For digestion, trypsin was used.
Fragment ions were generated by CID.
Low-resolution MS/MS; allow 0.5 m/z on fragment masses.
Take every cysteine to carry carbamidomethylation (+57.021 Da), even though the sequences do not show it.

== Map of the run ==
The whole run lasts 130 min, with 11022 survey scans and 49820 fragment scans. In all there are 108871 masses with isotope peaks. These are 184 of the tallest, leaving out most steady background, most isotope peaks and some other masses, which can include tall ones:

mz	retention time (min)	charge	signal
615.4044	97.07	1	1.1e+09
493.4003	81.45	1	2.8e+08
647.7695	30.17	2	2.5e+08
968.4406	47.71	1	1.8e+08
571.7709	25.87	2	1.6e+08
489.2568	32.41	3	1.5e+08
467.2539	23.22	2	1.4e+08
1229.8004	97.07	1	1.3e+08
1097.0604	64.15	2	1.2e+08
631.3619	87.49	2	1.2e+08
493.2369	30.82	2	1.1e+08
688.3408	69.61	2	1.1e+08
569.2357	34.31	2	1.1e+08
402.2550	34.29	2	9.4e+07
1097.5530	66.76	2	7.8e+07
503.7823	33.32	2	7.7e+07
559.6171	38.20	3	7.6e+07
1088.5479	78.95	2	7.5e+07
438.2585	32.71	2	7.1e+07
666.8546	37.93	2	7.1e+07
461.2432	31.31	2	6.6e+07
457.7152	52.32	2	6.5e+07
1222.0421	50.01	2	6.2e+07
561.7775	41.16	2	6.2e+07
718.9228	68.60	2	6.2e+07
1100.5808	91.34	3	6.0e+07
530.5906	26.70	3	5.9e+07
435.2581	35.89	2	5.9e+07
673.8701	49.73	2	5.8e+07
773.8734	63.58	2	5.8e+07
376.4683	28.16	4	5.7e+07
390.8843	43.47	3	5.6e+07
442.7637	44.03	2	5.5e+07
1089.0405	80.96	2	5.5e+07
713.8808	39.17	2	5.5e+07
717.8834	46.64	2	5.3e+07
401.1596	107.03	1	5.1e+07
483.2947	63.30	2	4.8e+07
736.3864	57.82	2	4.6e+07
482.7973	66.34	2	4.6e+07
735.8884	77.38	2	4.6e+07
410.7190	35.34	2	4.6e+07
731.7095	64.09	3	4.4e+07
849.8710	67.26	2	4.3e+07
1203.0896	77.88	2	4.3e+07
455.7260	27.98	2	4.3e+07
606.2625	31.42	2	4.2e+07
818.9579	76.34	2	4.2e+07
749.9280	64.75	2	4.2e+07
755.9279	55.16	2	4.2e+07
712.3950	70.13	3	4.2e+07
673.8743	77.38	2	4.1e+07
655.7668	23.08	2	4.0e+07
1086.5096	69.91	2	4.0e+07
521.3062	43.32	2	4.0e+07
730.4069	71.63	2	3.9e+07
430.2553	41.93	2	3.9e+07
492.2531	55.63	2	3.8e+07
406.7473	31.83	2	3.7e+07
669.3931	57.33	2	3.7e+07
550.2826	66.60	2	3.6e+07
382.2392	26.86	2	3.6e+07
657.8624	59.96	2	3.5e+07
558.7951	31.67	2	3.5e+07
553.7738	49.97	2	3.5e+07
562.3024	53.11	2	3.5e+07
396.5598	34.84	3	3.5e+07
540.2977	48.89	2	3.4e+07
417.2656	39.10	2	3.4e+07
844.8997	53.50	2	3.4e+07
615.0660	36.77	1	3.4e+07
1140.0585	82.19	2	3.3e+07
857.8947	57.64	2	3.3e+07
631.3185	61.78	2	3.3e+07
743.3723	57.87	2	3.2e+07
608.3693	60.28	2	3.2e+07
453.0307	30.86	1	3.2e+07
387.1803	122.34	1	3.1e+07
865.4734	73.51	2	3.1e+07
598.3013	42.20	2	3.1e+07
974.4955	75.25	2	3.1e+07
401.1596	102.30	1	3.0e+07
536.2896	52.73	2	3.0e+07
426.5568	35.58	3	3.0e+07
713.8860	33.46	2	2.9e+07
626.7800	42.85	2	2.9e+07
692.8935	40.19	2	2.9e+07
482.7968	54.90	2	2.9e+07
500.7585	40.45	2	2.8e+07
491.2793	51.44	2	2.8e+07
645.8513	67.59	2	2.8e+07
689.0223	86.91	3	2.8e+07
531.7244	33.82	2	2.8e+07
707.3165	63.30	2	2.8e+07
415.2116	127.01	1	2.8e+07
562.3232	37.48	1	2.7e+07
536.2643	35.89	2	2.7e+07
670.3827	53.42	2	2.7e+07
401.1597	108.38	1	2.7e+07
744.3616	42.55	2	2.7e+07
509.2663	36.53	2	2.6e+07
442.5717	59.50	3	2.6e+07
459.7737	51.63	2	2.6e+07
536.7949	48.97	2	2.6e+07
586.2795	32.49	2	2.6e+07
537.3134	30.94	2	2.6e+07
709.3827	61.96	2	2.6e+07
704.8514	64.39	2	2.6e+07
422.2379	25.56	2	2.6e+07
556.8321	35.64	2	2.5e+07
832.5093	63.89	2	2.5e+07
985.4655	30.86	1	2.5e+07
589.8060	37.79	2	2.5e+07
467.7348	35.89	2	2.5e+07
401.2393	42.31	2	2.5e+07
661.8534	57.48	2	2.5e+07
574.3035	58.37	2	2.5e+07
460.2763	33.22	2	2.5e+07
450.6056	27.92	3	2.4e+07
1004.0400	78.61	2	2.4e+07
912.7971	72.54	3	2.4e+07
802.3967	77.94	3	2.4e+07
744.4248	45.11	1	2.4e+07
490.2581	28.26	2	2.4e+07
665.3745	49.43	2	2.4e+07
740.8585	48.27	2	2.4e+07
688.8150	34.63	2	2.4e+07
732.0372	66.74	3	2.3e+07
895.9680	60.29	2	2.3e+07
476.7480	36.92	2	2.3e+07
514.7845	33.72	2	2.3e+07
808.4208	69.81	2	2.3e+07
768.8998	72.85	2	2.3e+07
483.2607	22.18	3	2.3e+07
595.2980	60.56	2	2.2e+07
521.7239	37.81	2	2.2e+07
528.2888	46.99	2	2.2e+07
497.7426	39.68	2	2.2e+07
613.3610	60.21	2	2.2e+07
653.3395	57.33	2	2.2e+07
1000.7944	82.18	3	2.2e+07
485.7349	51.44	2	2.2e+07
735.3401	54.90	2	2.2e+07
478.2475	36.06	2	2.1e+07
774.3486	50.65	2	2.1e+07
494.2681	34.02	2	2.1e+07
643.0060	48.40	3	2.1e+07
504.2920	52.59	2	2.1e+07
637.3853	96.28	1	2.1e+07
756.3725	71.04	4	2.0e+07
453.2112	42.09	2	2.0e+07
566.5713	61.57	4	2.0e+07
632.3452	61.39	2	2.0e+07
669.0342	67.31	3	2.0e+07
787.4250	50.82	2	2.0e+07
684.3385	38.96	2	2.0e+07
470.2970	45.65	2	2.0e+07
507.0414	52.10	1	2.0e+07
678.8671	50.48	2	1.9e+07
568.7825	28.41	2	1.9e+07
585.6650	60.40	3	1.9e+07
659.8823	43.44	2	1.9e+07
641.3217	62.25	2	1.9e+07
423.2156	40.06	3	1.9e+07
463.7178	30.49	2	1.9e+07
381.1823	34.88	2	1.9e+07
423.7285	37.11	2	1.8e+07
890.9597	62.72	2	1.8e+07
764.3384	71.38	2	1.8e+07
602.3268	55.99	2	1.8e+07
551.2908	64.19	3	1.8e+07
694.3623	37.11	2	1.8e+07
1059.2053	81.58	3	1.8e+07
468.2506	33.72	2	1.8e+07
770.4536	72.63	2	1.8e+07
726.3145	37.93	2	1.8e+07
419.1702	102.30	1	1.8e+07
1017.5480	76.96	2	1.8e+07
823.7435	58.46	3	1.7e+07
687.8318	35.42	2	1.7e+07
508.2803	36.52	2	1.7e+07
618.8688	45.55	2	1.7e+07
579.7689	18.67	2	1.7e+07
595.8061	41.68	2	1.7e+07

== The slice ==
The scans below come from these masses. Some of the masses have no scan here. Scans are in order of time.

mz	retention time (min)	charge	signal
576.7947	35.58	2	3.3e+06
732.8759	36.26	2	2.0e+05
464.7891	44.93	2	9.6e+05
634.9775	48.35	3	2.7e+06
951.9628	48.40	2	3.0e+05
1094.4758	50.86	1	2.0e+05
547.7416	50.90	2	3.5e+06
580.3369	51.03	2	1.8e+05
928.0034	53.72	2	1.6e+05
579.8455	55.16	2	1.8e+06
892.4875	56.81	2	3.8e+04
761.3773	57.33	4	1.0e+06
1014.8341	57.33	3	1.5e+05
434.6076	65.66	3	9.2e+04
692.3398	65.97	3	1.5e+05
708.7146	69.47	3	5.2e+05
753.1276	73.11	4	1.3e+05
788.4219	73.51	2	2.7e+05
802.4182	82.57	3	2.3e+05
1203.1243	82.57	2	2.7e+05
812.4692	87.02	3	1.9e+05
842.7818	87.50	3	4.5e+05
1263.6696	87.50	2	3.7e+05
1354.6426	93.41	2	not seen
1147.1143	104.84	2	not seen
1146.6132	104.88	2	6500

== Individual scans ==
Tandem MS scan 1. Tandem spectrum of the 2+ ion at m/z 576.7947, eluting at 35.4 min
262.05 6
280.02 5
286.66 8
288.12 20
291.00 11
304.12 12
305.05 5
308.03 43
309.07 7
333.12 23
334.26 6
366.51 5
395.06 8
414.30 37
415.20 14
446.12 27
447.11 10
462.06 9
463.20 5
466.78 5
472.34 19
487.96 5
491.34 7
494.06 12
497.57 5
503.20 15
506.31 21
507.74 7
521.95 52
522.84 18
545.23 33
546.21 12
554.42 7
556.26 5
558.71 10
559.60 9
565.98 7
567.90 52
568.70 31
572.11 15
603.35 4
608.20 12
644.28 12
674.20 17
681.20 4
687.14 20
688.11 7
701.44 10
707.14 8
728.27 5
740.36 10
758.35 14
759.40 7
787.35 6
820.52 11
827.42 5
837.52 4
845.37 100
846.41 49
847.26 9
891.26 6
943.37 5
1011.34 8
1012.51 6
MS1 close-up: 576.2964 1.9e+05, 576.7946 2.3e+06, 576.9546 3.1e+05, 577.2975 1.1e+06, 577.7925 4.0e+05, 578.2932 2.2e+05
Peak identities:
- 262.05: y2
- 333.12: y3
- 446.12: y4
- 545.23: y5
- 644.28: y6
- 701.44: y7
- 758.35: y8
- 845.37: y9
- 503.20: y10++
- 308.03: b2
- 395.06: b3
- 608.20: b6
- 707.14: b7
- 891.26: b9
- 740.36: y8-H2O
- 827.42: y9-H2O
- 414.30: y9-H2O++
- 291.00: b2-NH3
- 280.02: a2
- 567.90: parent-H2O++
- 447.11: y4 isotope
- 546.21: y5 isotope
- 759.40: y8 isotope
- 846.41: y9 isotope
Proposed sequence: FCSGGVVLASR (99%)

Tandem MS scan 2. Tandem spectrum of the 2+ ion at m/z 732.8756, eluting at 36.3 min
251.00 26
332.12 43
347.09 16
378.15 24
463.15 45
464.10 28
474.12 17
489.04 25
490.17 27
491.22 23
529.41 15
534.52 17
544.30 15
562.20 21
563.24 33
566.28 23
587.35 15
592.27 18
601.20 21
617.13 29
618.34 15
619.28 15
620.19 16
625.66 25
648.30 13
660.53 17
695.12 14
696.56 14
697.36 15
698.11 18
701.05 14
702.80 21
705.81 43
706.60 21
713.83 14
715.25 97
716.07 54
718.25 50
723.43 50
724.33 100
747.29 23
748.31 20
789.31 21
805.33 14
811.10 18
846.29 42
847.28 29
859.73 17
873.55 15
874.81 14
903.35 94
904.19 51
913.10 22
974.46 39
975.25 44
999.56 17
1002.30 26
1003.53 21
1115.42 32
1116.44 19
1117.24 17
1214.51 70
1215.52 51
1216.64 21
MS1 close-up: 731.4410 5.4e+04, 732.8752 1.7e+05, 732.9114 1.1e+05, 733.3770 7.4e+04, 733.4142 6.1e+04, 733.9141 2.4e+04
Peak identities:
- 489.04: y4
- 617.13: y5
- 718.25: y6
- 789.31: y7
- 846.29: y8
- 903.35: y9
- 974.46: y10
- 625.66: y12++
- 378.15: b3
- 562.20: b5
- 619.28: b6
- 747.29: b8
- 601.20: b6-H2O
- 463.15: a4
- 544.30: b5-H2O or y11++
- 723.43: parent-H2O++
- 847.28: y8 isotope
- 904.19: y9 isotope
Proposed sequence: VDYIAGGATQNSIR (99%)

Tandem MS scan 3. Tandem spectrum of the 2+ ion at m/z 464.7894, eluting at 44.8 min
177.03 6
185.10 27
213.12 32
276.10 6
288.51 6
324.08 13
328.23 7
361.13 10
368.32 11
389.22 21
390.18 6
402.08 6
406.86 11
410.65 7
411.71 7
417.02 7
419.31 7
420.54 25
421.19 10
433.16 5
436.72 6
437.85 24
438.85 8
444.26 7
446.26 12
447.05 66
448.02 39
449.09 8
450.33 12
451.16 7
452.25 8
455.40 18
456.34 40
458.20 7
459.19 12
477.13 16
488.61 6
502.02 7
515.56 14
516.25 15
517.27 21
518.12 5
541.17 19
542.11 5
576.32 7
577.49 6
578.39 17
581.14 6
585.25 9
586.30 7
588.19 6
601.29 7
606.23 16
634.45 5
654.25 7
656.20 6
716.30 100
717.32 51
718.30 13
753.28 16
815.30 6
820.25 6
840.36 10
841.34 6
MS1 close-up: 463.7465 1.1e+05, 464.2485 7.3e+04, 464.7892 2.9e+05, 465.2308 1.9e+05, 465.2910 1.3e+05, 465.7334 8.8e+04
Peak identities:
- 276.10: y2
- 389.22: y3
- 601.29: y5
- 716.30: y6
- 213.12: b2
- 328.23: b3
- 185.10: a2
- 390.18: y3 isotope
- 717.32: y6 isotope
Proposed sequence: IVDVLLEK (95%)

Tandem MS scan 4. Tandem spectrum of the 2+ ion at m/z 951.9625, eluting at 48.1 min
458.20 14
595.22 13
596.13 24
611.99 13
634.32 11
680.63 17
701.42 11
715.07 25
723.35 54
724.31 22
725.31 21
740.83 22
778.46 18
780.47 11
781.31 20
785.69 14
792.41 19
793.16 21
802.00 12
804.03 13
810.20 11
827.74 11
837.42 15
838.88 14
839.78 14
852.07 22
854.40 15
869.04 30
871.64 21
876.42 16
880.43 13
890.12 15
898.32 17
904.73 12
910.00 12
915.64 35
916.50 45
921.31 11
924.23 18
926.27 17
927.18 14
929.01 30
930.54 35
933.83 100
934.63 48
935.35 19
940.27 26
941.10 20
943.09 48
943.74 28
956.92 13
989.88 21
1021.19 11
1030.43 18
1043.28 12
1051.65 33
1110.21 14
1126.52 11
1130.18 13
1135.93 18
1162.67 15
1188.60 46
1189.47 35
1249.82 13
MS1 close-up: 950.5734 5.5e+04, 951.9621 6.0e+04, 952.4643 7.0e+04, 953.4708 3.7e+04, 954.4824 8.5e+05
Peak identities:
- 596.13: y6
- 1051.65: y10
- 1188.60: y11
- 723.35: y14++
- 458.20: b4
- 715.07: b7
- 943.09: parent-H2O++
- 1189.47: y11 isotope
Proposed sequence: LNDDGTVHVLNETFSGGK (95%)

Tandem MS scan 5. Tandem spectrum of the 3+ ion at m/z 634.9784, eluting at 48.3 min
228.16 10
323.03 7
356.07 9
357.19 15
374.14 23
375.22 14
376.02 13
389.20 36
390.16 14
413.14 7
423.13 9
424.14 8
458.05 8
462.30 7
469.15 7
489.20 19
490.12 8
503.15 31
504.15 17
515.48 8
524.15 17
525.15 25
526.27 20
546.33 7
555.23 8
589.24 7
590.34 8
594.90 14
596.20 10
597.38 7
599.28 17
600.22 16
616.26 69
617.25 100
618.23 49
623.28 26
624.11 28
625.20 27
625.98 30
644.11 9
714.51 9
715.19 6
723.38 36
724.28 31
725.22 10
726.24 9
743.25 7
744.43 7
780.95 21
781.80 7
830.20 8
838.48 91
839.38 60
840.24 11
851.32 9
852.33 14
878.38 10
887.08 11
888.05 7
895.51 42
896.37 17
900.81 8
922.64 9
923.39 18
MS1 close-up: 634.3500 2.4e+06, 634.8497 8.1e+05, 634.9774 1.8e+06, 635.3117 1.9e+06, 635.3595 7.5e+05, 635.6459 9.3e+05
Same neutral mass as scan 4, in a different charge state and at about the same time. Shared peaks include scan 4's b4, b7, y6 and y14++.
Peak identities:
- 596.20: y6
- 594.90: y11++
- 723.38: y14++
- 780.95: y15++
- 838.48: y16++
- 895.51: y17++
- 228.16: b2
- 458.05: b4
- 616.26: b6
- 715.19: b7
- 852.33: b8
- 599.28: b6-NH3
Proposed sequence: LNDDGTVHVLNETFSGGK (99%)

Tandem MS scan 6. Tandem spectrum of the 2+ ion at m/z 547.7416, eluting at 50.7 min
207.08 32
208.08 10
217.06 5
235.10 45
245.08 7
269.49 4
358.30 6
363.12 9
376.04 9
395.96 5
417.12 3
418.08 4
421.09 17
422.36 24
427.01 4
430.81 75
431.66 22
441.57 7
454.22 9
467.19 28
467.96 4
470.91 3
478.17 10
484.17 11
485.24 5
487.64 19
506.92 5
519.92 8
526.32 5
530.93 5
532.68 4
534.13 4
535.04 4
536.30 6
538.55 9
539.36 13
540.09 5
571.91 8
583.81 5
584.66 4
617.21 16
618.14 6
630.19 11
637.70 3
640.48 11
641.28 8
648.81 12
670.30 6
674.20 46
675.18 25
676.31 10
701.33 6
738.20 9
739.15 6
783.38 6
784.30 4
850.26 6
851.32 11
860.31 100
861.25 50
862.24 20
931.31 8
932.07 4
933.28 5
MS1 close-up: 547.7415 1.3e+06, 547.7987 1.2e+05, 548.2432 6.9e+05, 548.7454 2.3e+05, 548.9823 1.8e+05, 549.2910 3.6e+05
Peak identities:
- 454.22: y3
- 617.21: y4
- 674.20: y5
- 860.31: y6
- 430.81: y6++
- 931.31: y7
- 235.10: b2
- 421.09: b3
- 478.17: b4
- 217.06: b2-H2O
- 783.38: b6-H2O
- 207.08: a2
- 538.55: parent-H2O++
- 618.14: y4 isotope
- 675.18: y5 isotope
- 784.30: b6-H2O isotope
- 861.25: y6 isotope
Proposed sequence: YAWGYCFK (99%)

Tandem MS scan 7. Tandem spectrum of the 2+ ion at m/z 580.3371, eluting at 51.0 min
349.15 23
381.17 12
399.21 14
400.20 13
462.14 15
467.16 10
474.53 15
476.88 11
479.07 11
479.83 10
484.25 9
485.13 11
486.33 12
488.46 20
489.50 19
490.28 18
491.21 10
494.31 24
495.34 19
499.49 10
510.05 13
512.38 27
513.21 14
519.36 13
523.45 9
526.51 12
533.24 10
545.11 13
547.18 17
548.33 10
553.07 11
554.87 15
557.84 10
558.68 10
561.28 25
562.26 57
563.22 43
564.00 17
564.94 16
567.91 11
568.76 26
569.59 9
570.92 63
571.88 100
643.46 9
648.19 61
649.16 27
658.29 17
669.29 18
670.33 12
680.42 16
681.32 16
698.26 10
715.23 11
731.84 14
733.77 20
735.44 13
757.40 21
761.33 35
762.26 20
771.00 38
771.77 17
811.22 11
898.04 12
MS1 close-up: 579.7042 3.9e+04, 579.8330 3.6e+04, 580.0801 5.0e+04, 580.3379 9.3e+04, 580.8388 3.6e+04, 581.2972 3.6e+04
Peak identities:
- 349.15: y3
- 462.14: y4
- 533.24: y5
- 648.19: y6
- 761.33: y7
- 399.21: b4
- 512.38: b5
- 698.26: b7
- 494.31: b5-H2O
- 680.42: b7-H2O
- 381.17: b4-H2O or y7++
- 570.92: parent-H2O++
- 649.16: y6 isotope
- 762.26: y7 isotope
Proposed sequence: LATLLN[+0.9840]AISSR (98%)

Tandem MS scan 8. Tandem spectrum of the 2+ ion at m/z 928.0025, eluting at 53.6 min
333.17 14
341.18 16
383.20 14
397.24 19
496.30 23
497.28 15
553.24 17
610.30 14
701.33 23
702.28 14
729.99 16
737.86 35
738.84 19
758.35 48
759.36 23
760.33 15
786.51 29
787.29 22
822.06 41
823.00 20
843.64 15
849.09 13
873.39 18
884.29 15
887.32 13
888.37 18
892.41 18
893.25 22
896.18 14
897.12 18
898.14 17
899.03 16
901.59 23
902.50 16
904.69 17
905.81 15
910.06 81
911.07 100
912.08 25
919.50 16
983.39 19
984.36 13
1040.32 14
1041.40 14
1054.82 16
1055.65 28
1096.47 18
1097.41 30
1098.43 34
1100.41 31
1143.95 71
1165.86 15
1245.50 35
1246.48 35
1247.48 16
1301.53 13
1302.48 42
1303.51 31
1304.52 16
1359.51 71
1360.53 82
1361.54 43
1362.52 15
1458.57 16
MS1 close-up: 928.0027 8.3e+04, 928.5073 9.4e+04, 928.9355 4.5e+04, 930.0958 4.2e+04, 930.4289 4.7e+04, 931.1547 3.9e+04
Peak identities:
- 333.17: y3
- 701.33: y7
- 758.35: y8
- 887.32: y9
- 1245.50: y12
- 1302.48: y13
- 1359.51: y14
- 1458.57: y15
- 729.99: y15++
- 786.51: y16++
- 822.06: y17++
- 397.24: b4
- 496.30: b5
- 553.24: b6
- 610.30: b7
- 1097.41: b11
- 759.36: y8 isotope
- 1303.51: y13 isotope
Proposed sequence: IVALVGGPCTEGPGTIVSK (99%)

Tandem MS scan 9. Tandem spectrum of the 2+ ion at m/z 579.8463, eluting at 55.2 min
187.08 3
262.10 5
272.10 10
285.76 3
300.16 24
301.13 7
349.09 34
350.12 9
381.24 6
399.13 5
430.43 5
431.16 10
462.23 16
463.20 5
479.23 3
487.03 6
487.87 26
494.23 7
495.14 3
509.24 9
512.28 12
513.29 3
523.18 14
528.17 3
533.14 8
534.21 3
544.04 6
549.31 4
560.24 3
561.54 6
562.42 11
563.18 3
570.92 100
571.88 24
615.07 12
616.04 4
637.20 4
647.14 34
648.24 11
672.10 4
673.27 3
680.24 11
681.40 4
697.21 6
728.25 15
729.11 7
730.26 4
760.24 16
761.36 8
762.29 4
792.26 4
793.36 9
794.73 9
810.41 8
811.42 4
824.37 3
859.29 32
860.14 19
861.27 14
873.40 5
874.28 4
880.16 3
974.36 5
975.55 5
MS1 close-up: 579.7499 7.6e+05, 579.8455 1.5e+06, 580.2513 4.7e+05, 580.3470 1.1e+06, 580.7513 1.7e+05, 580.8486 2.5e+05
Relative to scan 7, this peptide measures about 0.98 Da lighter. Shared peaks include scan 7's b4, b5, y3, y4 and y5.
Peak identities:
- 262.10: y2
- 349.09: y3
- 462.23: y4
- 533.14: y5
- 647.14: y6
- 760.24: y7
- 873.40: y8
- 487.87: y9++
- 523.18: y10++
- 399.13: b4
- 512.28: b5
- 697.21: b7
- 810.41: b8
- 381.24: b4-H2O
- 494.23: b5-H2O
- 680.24: b7-NH3
- 793.36: b8-NH3
- 570.92: parent-H2O++
- 350.12: y3 isotope
- 463.20: y4 isotope
- 495.14: b5-H2O isotope
- 513.29: b5 isotope
- 534.21: y5 isotope
- 648.24: y6 isotope
- 681.40: b7-NH3 isotope
- 761.36: y7 isotope
- 811.42: b8 isotope
Proposed sequence: LATLLNAISSR (99%)

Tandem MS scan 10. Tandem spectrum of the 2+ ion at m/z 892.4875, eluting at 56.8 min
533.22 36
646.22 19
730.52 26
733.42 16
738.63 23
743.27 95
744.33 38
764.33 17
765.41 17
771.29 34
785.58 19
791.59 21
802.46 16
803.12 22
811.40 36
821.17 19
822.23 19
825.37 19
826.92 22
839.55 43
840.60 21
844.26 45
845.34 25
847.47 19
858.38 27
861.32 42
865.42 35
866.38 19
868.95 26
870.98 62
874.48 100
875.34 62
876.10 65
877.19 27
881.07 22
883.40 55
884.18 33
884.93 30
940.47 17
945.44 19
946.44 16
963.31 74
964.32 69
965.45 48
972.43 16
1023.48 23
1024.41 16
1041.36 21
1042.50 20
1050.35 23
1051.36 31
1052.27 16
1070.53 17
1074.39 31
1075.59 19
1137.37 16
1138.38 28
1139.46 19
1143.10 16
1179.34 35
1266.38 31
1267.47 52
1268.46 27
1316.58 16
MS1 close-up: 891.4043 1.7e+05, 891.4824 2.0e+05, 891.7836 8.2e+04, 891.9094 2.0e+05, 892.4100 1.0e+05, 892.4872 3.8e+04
Peak identities:
- 646.22: y5
- 743.27: y6
- 844.26: y7
- 945.44: y8
- 1074.39: y9
- 1316.58: y11
- 839.55: b8
- 940.47: b9
- 1041.36: b10
- 1138.38: b11
- 1267.47: b12
- 1023.48: b10-H2O
- 883.40: parent-H2O++
- 744.33: y6 isotope
- 840.60: b8 isotope
- 845.34: y7 isotope
- 1024.41: b10-H2O isotope
- 1075.59: y9 isotope
- 1139.46: b11 isotope
- 1268.46: b12 isotope
Proposed sequence: LVGVVLEETTPEELQK (90%)

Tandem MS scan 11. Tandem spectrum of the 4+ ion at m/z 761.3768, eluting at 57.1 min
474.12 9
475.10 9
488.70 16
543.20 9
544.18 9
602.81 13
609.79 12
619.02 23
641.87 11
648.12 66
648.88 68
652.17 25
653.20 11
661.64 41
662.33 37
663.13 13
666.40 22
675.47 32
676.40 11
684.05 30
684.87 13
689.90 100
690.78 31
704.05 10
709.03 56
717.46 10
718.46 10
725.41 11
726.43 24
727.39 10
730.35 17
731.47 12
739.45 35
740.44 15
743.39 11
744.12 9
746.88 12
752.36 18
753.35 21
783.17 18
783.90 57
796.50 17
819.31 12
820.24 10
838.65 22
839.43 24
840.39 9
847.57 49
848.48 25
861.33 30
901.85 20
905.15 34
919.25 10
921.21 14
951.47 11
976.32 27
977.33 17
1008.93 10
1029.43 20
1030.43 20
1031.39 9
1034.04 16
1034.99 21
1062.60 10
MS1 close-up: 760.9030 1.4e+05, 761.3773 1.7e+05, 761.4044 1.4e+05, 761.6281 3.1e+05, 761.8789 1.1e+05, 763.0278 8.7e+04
Peak identities:
- 726.43: y13++
- 783.90: y14++
- 847.57: y15++
- 1034.04: y18++
- 689.90: y18+++
- 1062.60: y19++
- 709.03: y19+++
- 919.25: b8
- 976.32: b9
- 675.47: b12++
- 739.45: b13++
- 796.50: b14++
- 861.33: b15++
- 977.33: b9 isotope
Proposed sequence: MHLSATDYGPYLQNEPSPLHTTTLVEK (90%)

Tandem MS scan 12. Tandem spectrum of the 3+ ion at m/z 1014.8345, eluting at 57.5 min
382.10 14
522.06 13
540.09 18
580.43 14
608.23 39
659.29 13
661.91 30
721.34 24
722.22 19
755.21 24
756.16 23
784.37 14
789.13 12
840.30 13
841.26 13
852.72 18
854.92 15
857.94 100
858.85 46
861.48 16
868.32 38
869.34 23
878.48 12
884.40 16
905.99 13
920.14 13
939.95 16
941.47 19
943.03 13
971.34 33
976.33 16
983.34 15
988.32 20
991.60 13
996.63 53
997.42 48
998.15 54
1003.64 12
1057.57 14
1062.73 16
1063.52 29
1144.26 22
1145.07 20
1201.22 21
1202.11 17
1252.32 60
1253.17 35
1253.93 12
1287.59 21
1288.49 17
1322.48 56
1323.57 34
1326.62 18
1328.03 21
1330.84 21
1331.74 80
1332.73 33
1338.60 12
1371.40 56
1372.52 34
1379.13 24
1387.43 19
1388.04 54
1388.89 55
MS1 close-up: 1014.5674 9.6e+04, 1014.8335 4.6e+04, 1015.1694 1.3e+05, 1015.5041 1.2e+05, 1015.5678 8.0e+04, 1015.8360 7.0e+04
Peak identities:
- 661.91: y12++
- 1062.73: y19++
- 1144.26: y20++
- 1252.32: y22++
- 1287.59: y23++
- 1388.04: y25++
- 971.34: y26+++
- 382.10: b3
- 540.09: b5
- 976.33: b9
- 1322.48: y12 or y24-H2O++
Proposed sequence: MHLSATDYGPYLQNEPSPLHTTTLVEK (90%)

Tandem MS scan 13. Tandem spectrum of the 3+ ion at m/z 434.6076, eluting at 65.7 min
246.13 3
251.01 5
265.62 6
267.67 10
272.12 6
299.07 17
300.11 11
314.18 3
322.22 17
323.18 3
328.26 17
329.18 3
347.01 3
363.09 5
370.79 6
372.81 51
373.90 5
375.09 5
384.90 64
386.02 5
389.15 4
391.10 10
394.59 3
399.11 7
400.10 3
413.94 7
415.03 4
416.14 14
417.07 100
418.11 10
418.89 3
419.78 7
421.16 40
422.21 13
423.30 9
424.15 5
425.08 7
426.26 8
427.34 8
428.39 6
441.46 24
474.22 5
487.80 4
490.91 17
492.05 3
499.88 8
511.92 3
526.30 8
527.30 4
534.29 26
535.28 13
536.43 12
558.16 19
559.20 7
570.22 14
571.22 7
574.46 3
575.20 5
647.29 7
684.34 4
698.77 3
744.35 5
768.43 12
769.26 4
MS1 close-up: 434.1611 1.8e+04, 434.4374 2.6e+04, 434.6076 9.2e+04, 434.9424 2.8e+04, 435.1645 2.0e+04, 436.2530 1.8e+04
Peak identities:
- 322.22: y2
- 421.16: y3
- 534.29: y4
- 267.67: y4++
- 647.29: y5
- 744.35: y6
- 372.81: y6++
- 251.01: b2
- 558.16: b5
- 328.26: b6++
- 768.43: b7
- 384.90: b7++
- 441.46: b8++
- 490.91: b9++
- 422.21: y3 isotope
- 559.20: b5 isotope
- 769.26: b7 isotope
Proposed sequence: LHPPLPLLVFR (99%)

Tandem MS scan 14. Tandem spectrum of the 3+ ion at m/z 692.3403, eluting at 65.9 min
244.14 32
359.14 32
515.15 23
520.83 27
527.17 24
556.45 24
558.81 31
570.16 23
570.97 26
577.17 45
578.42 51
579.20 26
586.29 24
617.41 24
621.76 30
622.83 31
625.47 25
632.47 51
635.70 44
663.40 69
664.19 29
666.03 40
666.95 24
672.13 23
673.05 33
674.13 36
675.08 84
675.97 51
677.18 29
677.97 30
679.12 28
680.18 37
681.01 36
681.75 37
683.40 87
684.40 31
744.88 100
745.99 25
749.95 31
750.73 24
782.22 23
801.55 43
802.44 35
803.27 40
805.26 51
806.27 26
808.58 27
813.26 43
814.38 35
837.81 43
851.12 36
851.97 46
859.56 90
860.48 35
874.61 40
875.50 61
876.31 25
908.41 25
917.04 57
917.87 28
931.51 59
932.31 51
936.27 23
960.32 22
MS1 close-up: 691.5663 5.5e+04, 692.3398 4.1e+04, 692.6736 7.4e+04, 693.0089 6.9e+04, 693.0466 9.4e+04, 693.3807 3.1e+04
Peak identities:
- 577.17: y4
- 805.26: y6
- 936.27: y7
- 801.55: y13++
- 931.51: y15++
- 520.83: b9++
- 570.16: b10++
- 635.70: b11++
- 749.95: b13++
- 806.27: y6 isotope
Proposed sequence: VNLFVDHSQVMDLECLR (99%)

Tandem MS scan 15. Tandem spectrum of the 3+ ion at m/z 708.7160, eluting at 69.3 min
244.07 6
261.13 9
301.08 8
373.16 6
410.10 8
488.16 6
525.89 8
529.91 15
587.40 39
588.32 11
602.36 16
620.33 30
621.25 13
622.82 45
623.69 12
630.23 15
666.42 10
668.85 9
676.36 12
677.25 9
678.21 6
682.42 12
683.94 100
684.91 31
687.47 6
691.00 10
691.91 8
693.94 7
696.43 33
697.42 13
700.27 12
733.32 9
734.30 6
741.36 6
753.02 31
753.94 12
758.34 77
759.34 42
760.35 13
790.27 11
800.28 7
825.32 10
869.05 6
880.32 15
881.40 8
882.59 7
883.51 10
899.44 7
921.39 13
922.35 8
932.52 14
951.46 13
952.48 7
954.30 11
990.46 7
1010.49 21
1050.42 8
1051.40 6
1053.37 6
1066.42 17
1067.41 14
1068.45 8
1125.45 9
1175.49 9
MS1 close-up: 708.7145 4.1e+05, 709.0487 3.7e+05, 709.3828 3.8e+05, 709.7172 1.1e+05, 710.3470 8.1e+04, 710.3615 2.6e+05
Peak identities:
- 261.13: y2
- 620.33: y5
- 733.32: y6
- 880.32: y7
- 951.46: y8
- 1066.42: y9
- 602.36: y10++
- 683.94: y11++
- 758.34: b6
- 921.39: b7
- 529.91: b8++
- 587.40: b9++
- 622.82: b10++
- 696.43: b11++
- 753.02: b12++
- 932.52: b15++
- 244.07: y2-NH3
- 687.47: b11-H2O++
- 621.25: y5 isotope
- 759.34: b6 isotope
- 881.40: y7 isotope
- 922.35: b7 isotope
- 952.48: y8 isotope
- 1067.41: y9 isotope
Proposed sequence: RLFIIDYHDAFLPYVNK (99%)

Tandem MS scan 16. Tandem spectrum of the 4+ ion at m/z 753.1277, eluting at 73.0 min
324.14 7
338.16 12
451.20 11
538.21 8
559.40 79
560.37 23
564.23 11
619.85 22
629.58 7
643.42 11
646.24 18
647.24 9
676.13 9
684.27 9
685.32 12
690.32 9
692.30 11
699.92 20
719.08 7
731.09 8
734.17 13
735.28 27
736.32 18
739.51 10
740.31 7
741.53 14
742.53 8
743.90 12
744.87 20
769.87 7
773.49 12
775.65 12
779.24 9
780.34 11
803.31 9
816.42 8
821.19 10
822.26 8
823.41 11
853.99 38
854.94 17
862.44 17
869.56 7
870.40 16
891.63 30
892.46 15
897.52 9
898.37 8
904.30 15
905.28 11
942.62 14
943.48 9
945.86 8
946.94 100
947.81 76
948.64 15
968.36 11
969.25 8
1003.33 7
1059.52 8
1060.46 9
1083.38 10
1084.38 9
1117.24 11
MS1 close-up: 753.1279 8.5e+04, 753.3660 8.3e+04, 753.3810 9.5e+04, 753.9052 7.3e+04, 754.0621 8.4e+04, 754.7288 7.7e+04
Peak identities:
- 338.16: y2
- 451.20: y3
- 692.30: y5
- 559.40: y9++
- 823.41: y14++
- 719.08: b12++
- 946.94: b16++
- 1059.52: b18++
- 853.99: b22+++
- 891.63: b23+++
- 968.36: b8-H2O
- 564.23: y4 or b4-H2O
- 897.52: b15++ or y23+++
- 969.25: b8-H2O isotope
Proposed sequence: YRDFYIAGESYAGHYVPQLSQLIYR (99%)

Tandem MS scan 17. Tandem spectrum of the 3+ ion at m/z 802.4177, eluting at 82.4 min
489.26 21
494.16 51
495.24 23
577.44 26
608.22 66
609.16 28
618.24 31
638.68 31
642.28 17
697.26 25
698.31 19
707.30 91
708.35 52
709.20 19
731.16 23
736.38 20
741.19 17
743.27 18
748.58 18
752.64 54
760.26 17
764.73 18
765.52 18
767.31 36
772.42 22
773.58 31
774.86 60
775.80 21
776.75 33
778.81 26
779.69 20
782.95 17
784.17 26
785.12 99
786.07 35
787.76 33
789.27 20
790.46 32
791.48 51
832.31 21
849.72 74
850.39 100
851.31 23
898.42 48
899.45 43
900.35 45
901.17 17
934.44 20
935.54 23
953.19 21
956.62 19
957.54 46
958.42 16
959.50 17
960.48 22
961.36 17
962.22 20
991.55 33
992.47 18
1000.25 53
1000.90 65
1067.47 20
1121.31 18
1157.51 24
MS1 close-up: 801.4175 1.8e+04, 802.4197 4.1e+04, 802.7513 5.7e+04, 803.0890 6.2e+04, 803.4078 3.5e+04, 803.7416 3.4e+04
Peak identities:
- 494.16: y4
- 608.22: y5
- 707.30: y6
- 934.44: y8
- 991.55: y9
- 787.76: y15++
- 1067.47: y20++
- 959.50: b9
- 1157.51: b11
- 736.38: b15++
- 850.39: b17++
- 956.62: b19++
- 495.24: y4 isotope
- 609.16: y5 isotope
- 708.35: y6 isotope
- 992.47: y9 isotope
Proposed sequence: VGDVIESMQVVSGLGNLVNPSYK (90%)

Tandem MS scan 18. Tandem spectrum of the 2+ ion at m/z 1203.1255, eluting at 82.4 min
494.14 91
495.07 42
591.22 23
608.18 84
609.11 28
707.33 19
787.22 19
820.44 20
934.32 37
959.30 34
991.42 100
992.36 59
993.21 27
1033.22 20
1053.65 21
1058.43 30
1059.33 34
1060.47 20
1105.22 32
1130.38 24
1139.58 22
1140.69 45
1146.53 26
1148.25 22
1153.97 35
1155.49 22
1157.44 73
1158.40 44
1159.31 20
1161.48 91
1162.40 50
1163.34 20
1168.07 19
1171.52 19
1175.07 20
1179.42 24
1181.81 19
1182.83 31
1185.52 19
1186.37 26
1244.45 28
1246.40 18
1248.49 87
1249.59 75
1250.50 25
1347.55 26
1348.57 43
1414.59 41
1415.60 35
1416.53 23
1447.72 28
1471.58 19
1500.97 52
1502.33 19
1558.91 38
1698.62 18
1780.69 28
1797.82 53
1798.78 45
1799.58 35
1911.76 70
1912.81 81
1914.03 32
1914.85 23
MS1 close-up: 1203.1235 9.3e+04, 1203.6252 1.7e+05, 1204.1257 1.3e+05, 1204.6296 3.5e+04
Same neutral mass as scan 17, in a different charge state and at about the same time. Recurring here: scan 17's b9, b11, y4, y5, y6, y8 and y9.
Peak identities:
- 494.14: y4
- 608.18: y5
- 707.33: y6
- 820.44: y7
- 934.32: y8
- 991.42: y9
- 1161.48: y11
- 1248.49: y12
- 1347.55: y13
- 1153.97: y22++
- 959.30: b9
- 1058.43: b10
- 1157.44: b11
- 1244.45: b12
- 1414.59: b14
- 1471.58: b15
- 1698.62: b17
- 1797.82: b18
- 1911.76: b19
- 591.22: y5-NH3
- 1780.69: b18-NH3
- 609.11: y5 isotope
- 992.36: y9 isotope
- 1158.40: b11 isotope
- 1162.40: y11 isotope
- 1249.59: y12 isotope
- 1415.60: b14 isotope
- 1798.78: b18 isotope
- 1912.81: b19 isotope
Proposed sequence: VGDVIESMQVVSGLGNLVNPSYK (99%)

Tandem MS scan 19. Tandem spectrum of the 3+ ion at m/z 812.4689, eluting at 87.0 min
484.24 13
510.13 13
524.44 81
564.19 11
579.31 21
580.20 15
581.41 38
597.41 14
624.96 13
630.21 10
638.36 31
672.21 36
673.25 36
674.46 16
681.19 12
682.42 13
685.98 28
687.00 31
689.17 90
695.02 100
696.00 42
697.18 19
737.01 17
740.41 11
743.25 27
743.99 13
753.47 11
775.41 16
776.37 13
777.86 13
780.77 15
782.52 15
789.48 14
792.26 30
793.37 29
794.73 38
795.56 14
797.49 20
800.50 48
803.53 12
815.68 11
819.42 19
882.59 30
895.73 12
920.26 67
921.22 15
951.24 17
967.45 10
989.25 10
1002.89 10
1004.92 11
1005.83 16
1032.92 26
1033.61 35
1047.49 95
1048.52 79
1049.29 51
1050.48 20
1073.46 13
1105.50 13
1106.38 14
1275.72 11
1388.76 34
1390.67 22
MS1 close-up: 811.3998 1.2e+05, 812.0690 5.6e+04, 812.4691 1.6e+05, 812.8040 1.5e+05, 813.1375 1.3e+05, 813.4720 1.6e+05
Peak identities:
- 672.21: y6
- 819.42: y7
- 1047.49: y9
- 524.44: y9++
- 581.41: y15+++
- 920.26: y16++
- 1004.92: y18++
- 1105.50: y20++
- 484.24: b5
- 597.41: b6
- 1033.61: b10
- 1275.72: b12
- 638.36: b12++
- 1388.76: b13
- 695.02: b13++
- 743.25: b14++
- 882.59: b16++
- 579.31: b6-H2O
- 685.98: b13-H2O++
- 1048.52: y9 isotope
Proposed sequence: LITVGLPNKPLELPMFPLVMGR (90%)

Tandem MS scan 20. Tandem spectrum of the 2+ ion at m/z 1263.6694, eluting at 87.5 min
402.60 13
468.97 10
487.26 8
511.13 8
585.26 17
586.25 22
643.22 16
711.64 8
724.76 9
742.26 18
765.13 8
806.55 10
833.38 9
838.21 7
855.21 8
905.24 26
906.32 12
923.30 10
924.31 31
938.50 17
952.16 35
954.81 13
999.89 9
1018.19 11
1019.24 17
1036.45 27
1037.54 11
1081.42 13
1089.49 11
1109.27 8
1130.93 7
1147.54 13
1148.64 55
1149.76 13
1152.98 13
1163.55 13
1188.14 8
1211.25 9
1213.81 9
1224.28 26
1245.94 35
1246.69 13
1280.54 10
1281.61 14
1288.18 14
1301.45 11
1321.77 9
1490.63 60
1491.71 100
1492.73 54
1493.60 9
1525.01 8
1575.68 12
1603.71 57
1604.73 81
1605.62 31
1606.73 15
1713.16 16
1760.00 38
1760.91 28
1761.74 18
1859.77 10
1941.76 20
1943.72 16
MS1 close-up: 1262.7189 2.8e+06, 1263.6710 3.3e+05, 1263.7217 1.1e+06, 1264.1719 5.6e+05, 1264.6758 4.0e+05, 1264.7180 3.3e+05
Peak identities:
- 585.26: y5
- 952.16: y8
- 1280.54: y11
- 1490.63: y13
- 1603.71: y14
- 1760.00: y16
- 923.30: b9
- 1036.45: b10
- 1246.69: b12
- 1941.76: b18
- 905.24: b9-H2O
- 1018.19: b10-H2O
- 906.32: b9-H2O isotope
- 1037.54: b10 isotope
- 1760.91: y16 isotope
Proposed sequence: YSVCSAVGVLPLSLQYGFPIVEK (90%)

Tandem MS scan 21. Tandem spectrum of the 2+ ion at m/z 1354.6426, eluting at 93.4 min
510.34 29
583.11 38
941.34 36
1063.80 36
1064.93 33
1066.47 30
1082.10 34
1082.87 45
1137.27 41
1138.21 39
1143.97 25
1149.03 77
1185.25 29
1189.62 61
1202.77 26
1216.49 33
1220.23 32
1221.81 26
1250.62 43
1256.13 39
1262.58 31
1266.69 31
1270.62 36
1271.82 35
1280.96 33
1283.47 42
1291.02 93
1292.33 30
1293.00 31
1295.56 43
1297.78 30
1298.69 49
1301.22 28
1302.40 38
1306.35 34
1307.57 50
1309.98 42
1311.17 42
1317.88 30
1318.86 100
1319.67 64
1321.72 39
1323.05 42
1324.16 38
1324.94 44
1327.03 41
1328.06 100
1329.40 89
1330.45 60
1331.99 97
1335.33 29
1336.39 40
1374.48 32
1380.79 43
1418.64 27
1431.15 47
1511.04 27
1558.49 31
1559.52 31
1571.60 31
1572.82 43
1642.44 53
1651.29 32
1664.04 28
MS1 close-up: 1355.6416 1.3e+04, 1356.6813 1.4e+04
Peak identities:
- 510.34: y4
- 1571.60: y15
- 1063.80: y20++
- 1297.78: y24++
- 583.11: b5
- 1066.47: b9
Proposed sequence: NPEEIPWAEAGADFVVESTGVFTDK (90%)

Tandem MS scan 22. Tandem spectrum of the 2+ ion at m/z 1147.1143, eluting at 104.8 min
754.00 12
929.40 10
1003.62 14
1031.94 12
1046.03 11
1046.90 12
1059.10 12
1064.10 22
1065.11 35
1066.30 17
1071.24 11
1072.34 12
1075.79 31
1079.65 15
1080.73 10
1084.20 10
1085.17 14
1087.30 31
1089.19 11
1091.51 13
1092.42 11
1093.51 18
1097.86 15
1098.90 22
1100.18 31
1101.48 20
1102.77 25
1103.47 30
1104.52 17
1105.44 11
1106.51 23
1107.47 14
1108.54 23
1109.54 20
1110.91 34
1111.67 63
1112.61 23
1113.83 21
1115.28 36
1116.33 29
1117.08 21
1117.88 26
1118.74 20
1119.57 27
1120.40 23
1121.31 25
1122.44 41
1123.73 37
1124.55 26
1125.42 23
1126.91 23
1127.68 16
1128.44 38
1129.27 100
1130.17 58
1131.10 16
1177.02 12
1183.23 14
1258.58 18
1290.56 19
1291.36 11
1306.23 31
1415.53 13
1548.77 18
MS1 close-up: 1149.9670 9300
Peak identities:
- 1003.62: y9
- 1290.56: y12
- 1110.91: y22++
- 1103.47: b12
- 1104.52: b12 isotope
Proposed sequence: AFGDLVAASGITDAMLDSLIALK isolated at M+1 (25%)

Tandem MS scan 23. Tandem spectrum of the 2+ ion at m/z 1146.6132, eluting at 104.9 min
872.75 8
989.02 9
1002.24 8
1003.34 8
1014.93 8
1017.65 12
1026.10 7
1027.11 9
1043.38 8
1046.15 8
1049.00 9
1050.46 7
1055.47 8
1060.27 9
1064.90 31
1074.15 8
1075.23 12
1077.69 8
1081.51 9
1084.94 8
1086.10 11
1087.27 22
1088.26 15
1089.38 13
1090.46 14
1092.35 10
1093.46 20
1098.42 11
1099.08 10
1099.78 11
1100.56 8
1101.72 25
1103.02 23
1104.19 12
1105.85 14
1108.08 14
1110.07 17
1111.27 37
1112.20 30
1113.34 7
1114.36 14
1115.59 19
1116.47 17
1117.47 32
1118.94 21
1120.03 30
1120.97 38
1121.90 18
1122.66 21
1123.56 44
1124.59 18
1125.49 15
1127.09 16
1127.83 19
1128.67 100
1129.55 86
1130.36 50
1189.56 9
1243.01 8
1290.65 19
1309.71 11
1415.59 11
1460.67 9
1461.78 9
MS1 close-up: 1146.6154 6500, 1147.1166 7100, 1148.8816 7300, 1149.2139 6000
Peak identities:
- 872.75: y8
- 1189.56: y11
- 1290.65: y12
- 1460.67: y14
- 1111.27: y22++
- 1461.78: y14 isotope
Proposed sequence: AFGDLVAASGITDAMLDSLIALK (55%)

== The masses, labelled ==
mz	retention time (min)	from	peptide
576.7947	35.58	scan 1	FCSGGVVLASR
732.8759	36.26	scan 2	VDYIAGGATQNSIR
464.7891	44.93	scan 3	IVDVLLEK
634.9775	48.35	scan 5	LNDDGTVHVLNETFSGGK
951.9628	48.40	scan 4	LNDDGTVHVLNETFSGGK
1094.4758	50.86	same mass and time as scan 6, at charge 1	YAWGYCFK
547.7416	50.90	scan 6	YAWGYCFK
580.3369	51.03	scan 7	LATLLN[+0.9840]AISSR
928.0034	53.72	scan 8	IVALVGGPCTEGPGTIVSK
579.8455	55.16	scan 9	LATLLNAISSR
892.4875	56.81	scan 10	LVGVVLEETTPEELQK
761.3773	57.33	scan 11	MHLSATDYGPYLQNEPSPLHTTTLVEK
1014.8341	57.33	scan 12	MHLSATDYGPYLQNEPSPLHTTTLVEK
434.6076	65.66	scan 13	LHPPLPLLVFR
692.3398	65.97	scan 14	VNLFVDHSQVMDLECLR
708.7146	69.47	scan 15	RLFIIDYHDAFLPYVNK
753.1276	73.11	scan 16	YRDFYIAGESYAGHYVPQLSQLIYR
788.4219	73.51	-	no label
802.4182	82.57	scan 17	VGDVIESMQVVSGLGNLVNPSYK
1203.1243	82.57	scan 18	VGDVIESMQVVSGLGNLVNPSYK
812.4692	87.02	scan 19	LITVGLPNKPLELPMFPLVMGR
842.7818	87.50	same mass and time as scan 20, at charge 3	YSVCSAVGVLPLSLQYGFPIVEK
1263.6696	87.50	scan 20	YSVCSAVGVLPLSLQYGFPIVEK
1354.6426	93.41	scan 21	NPEEIPWAEAGADFVVESTGVFTDK
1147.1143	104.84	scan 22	AFGDLVAASGITDAMLDSLIALK isolated at M+1 (only a guess)
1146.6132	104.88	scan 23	AFGDLVAASGITDAMLDSLIALK (uncertain)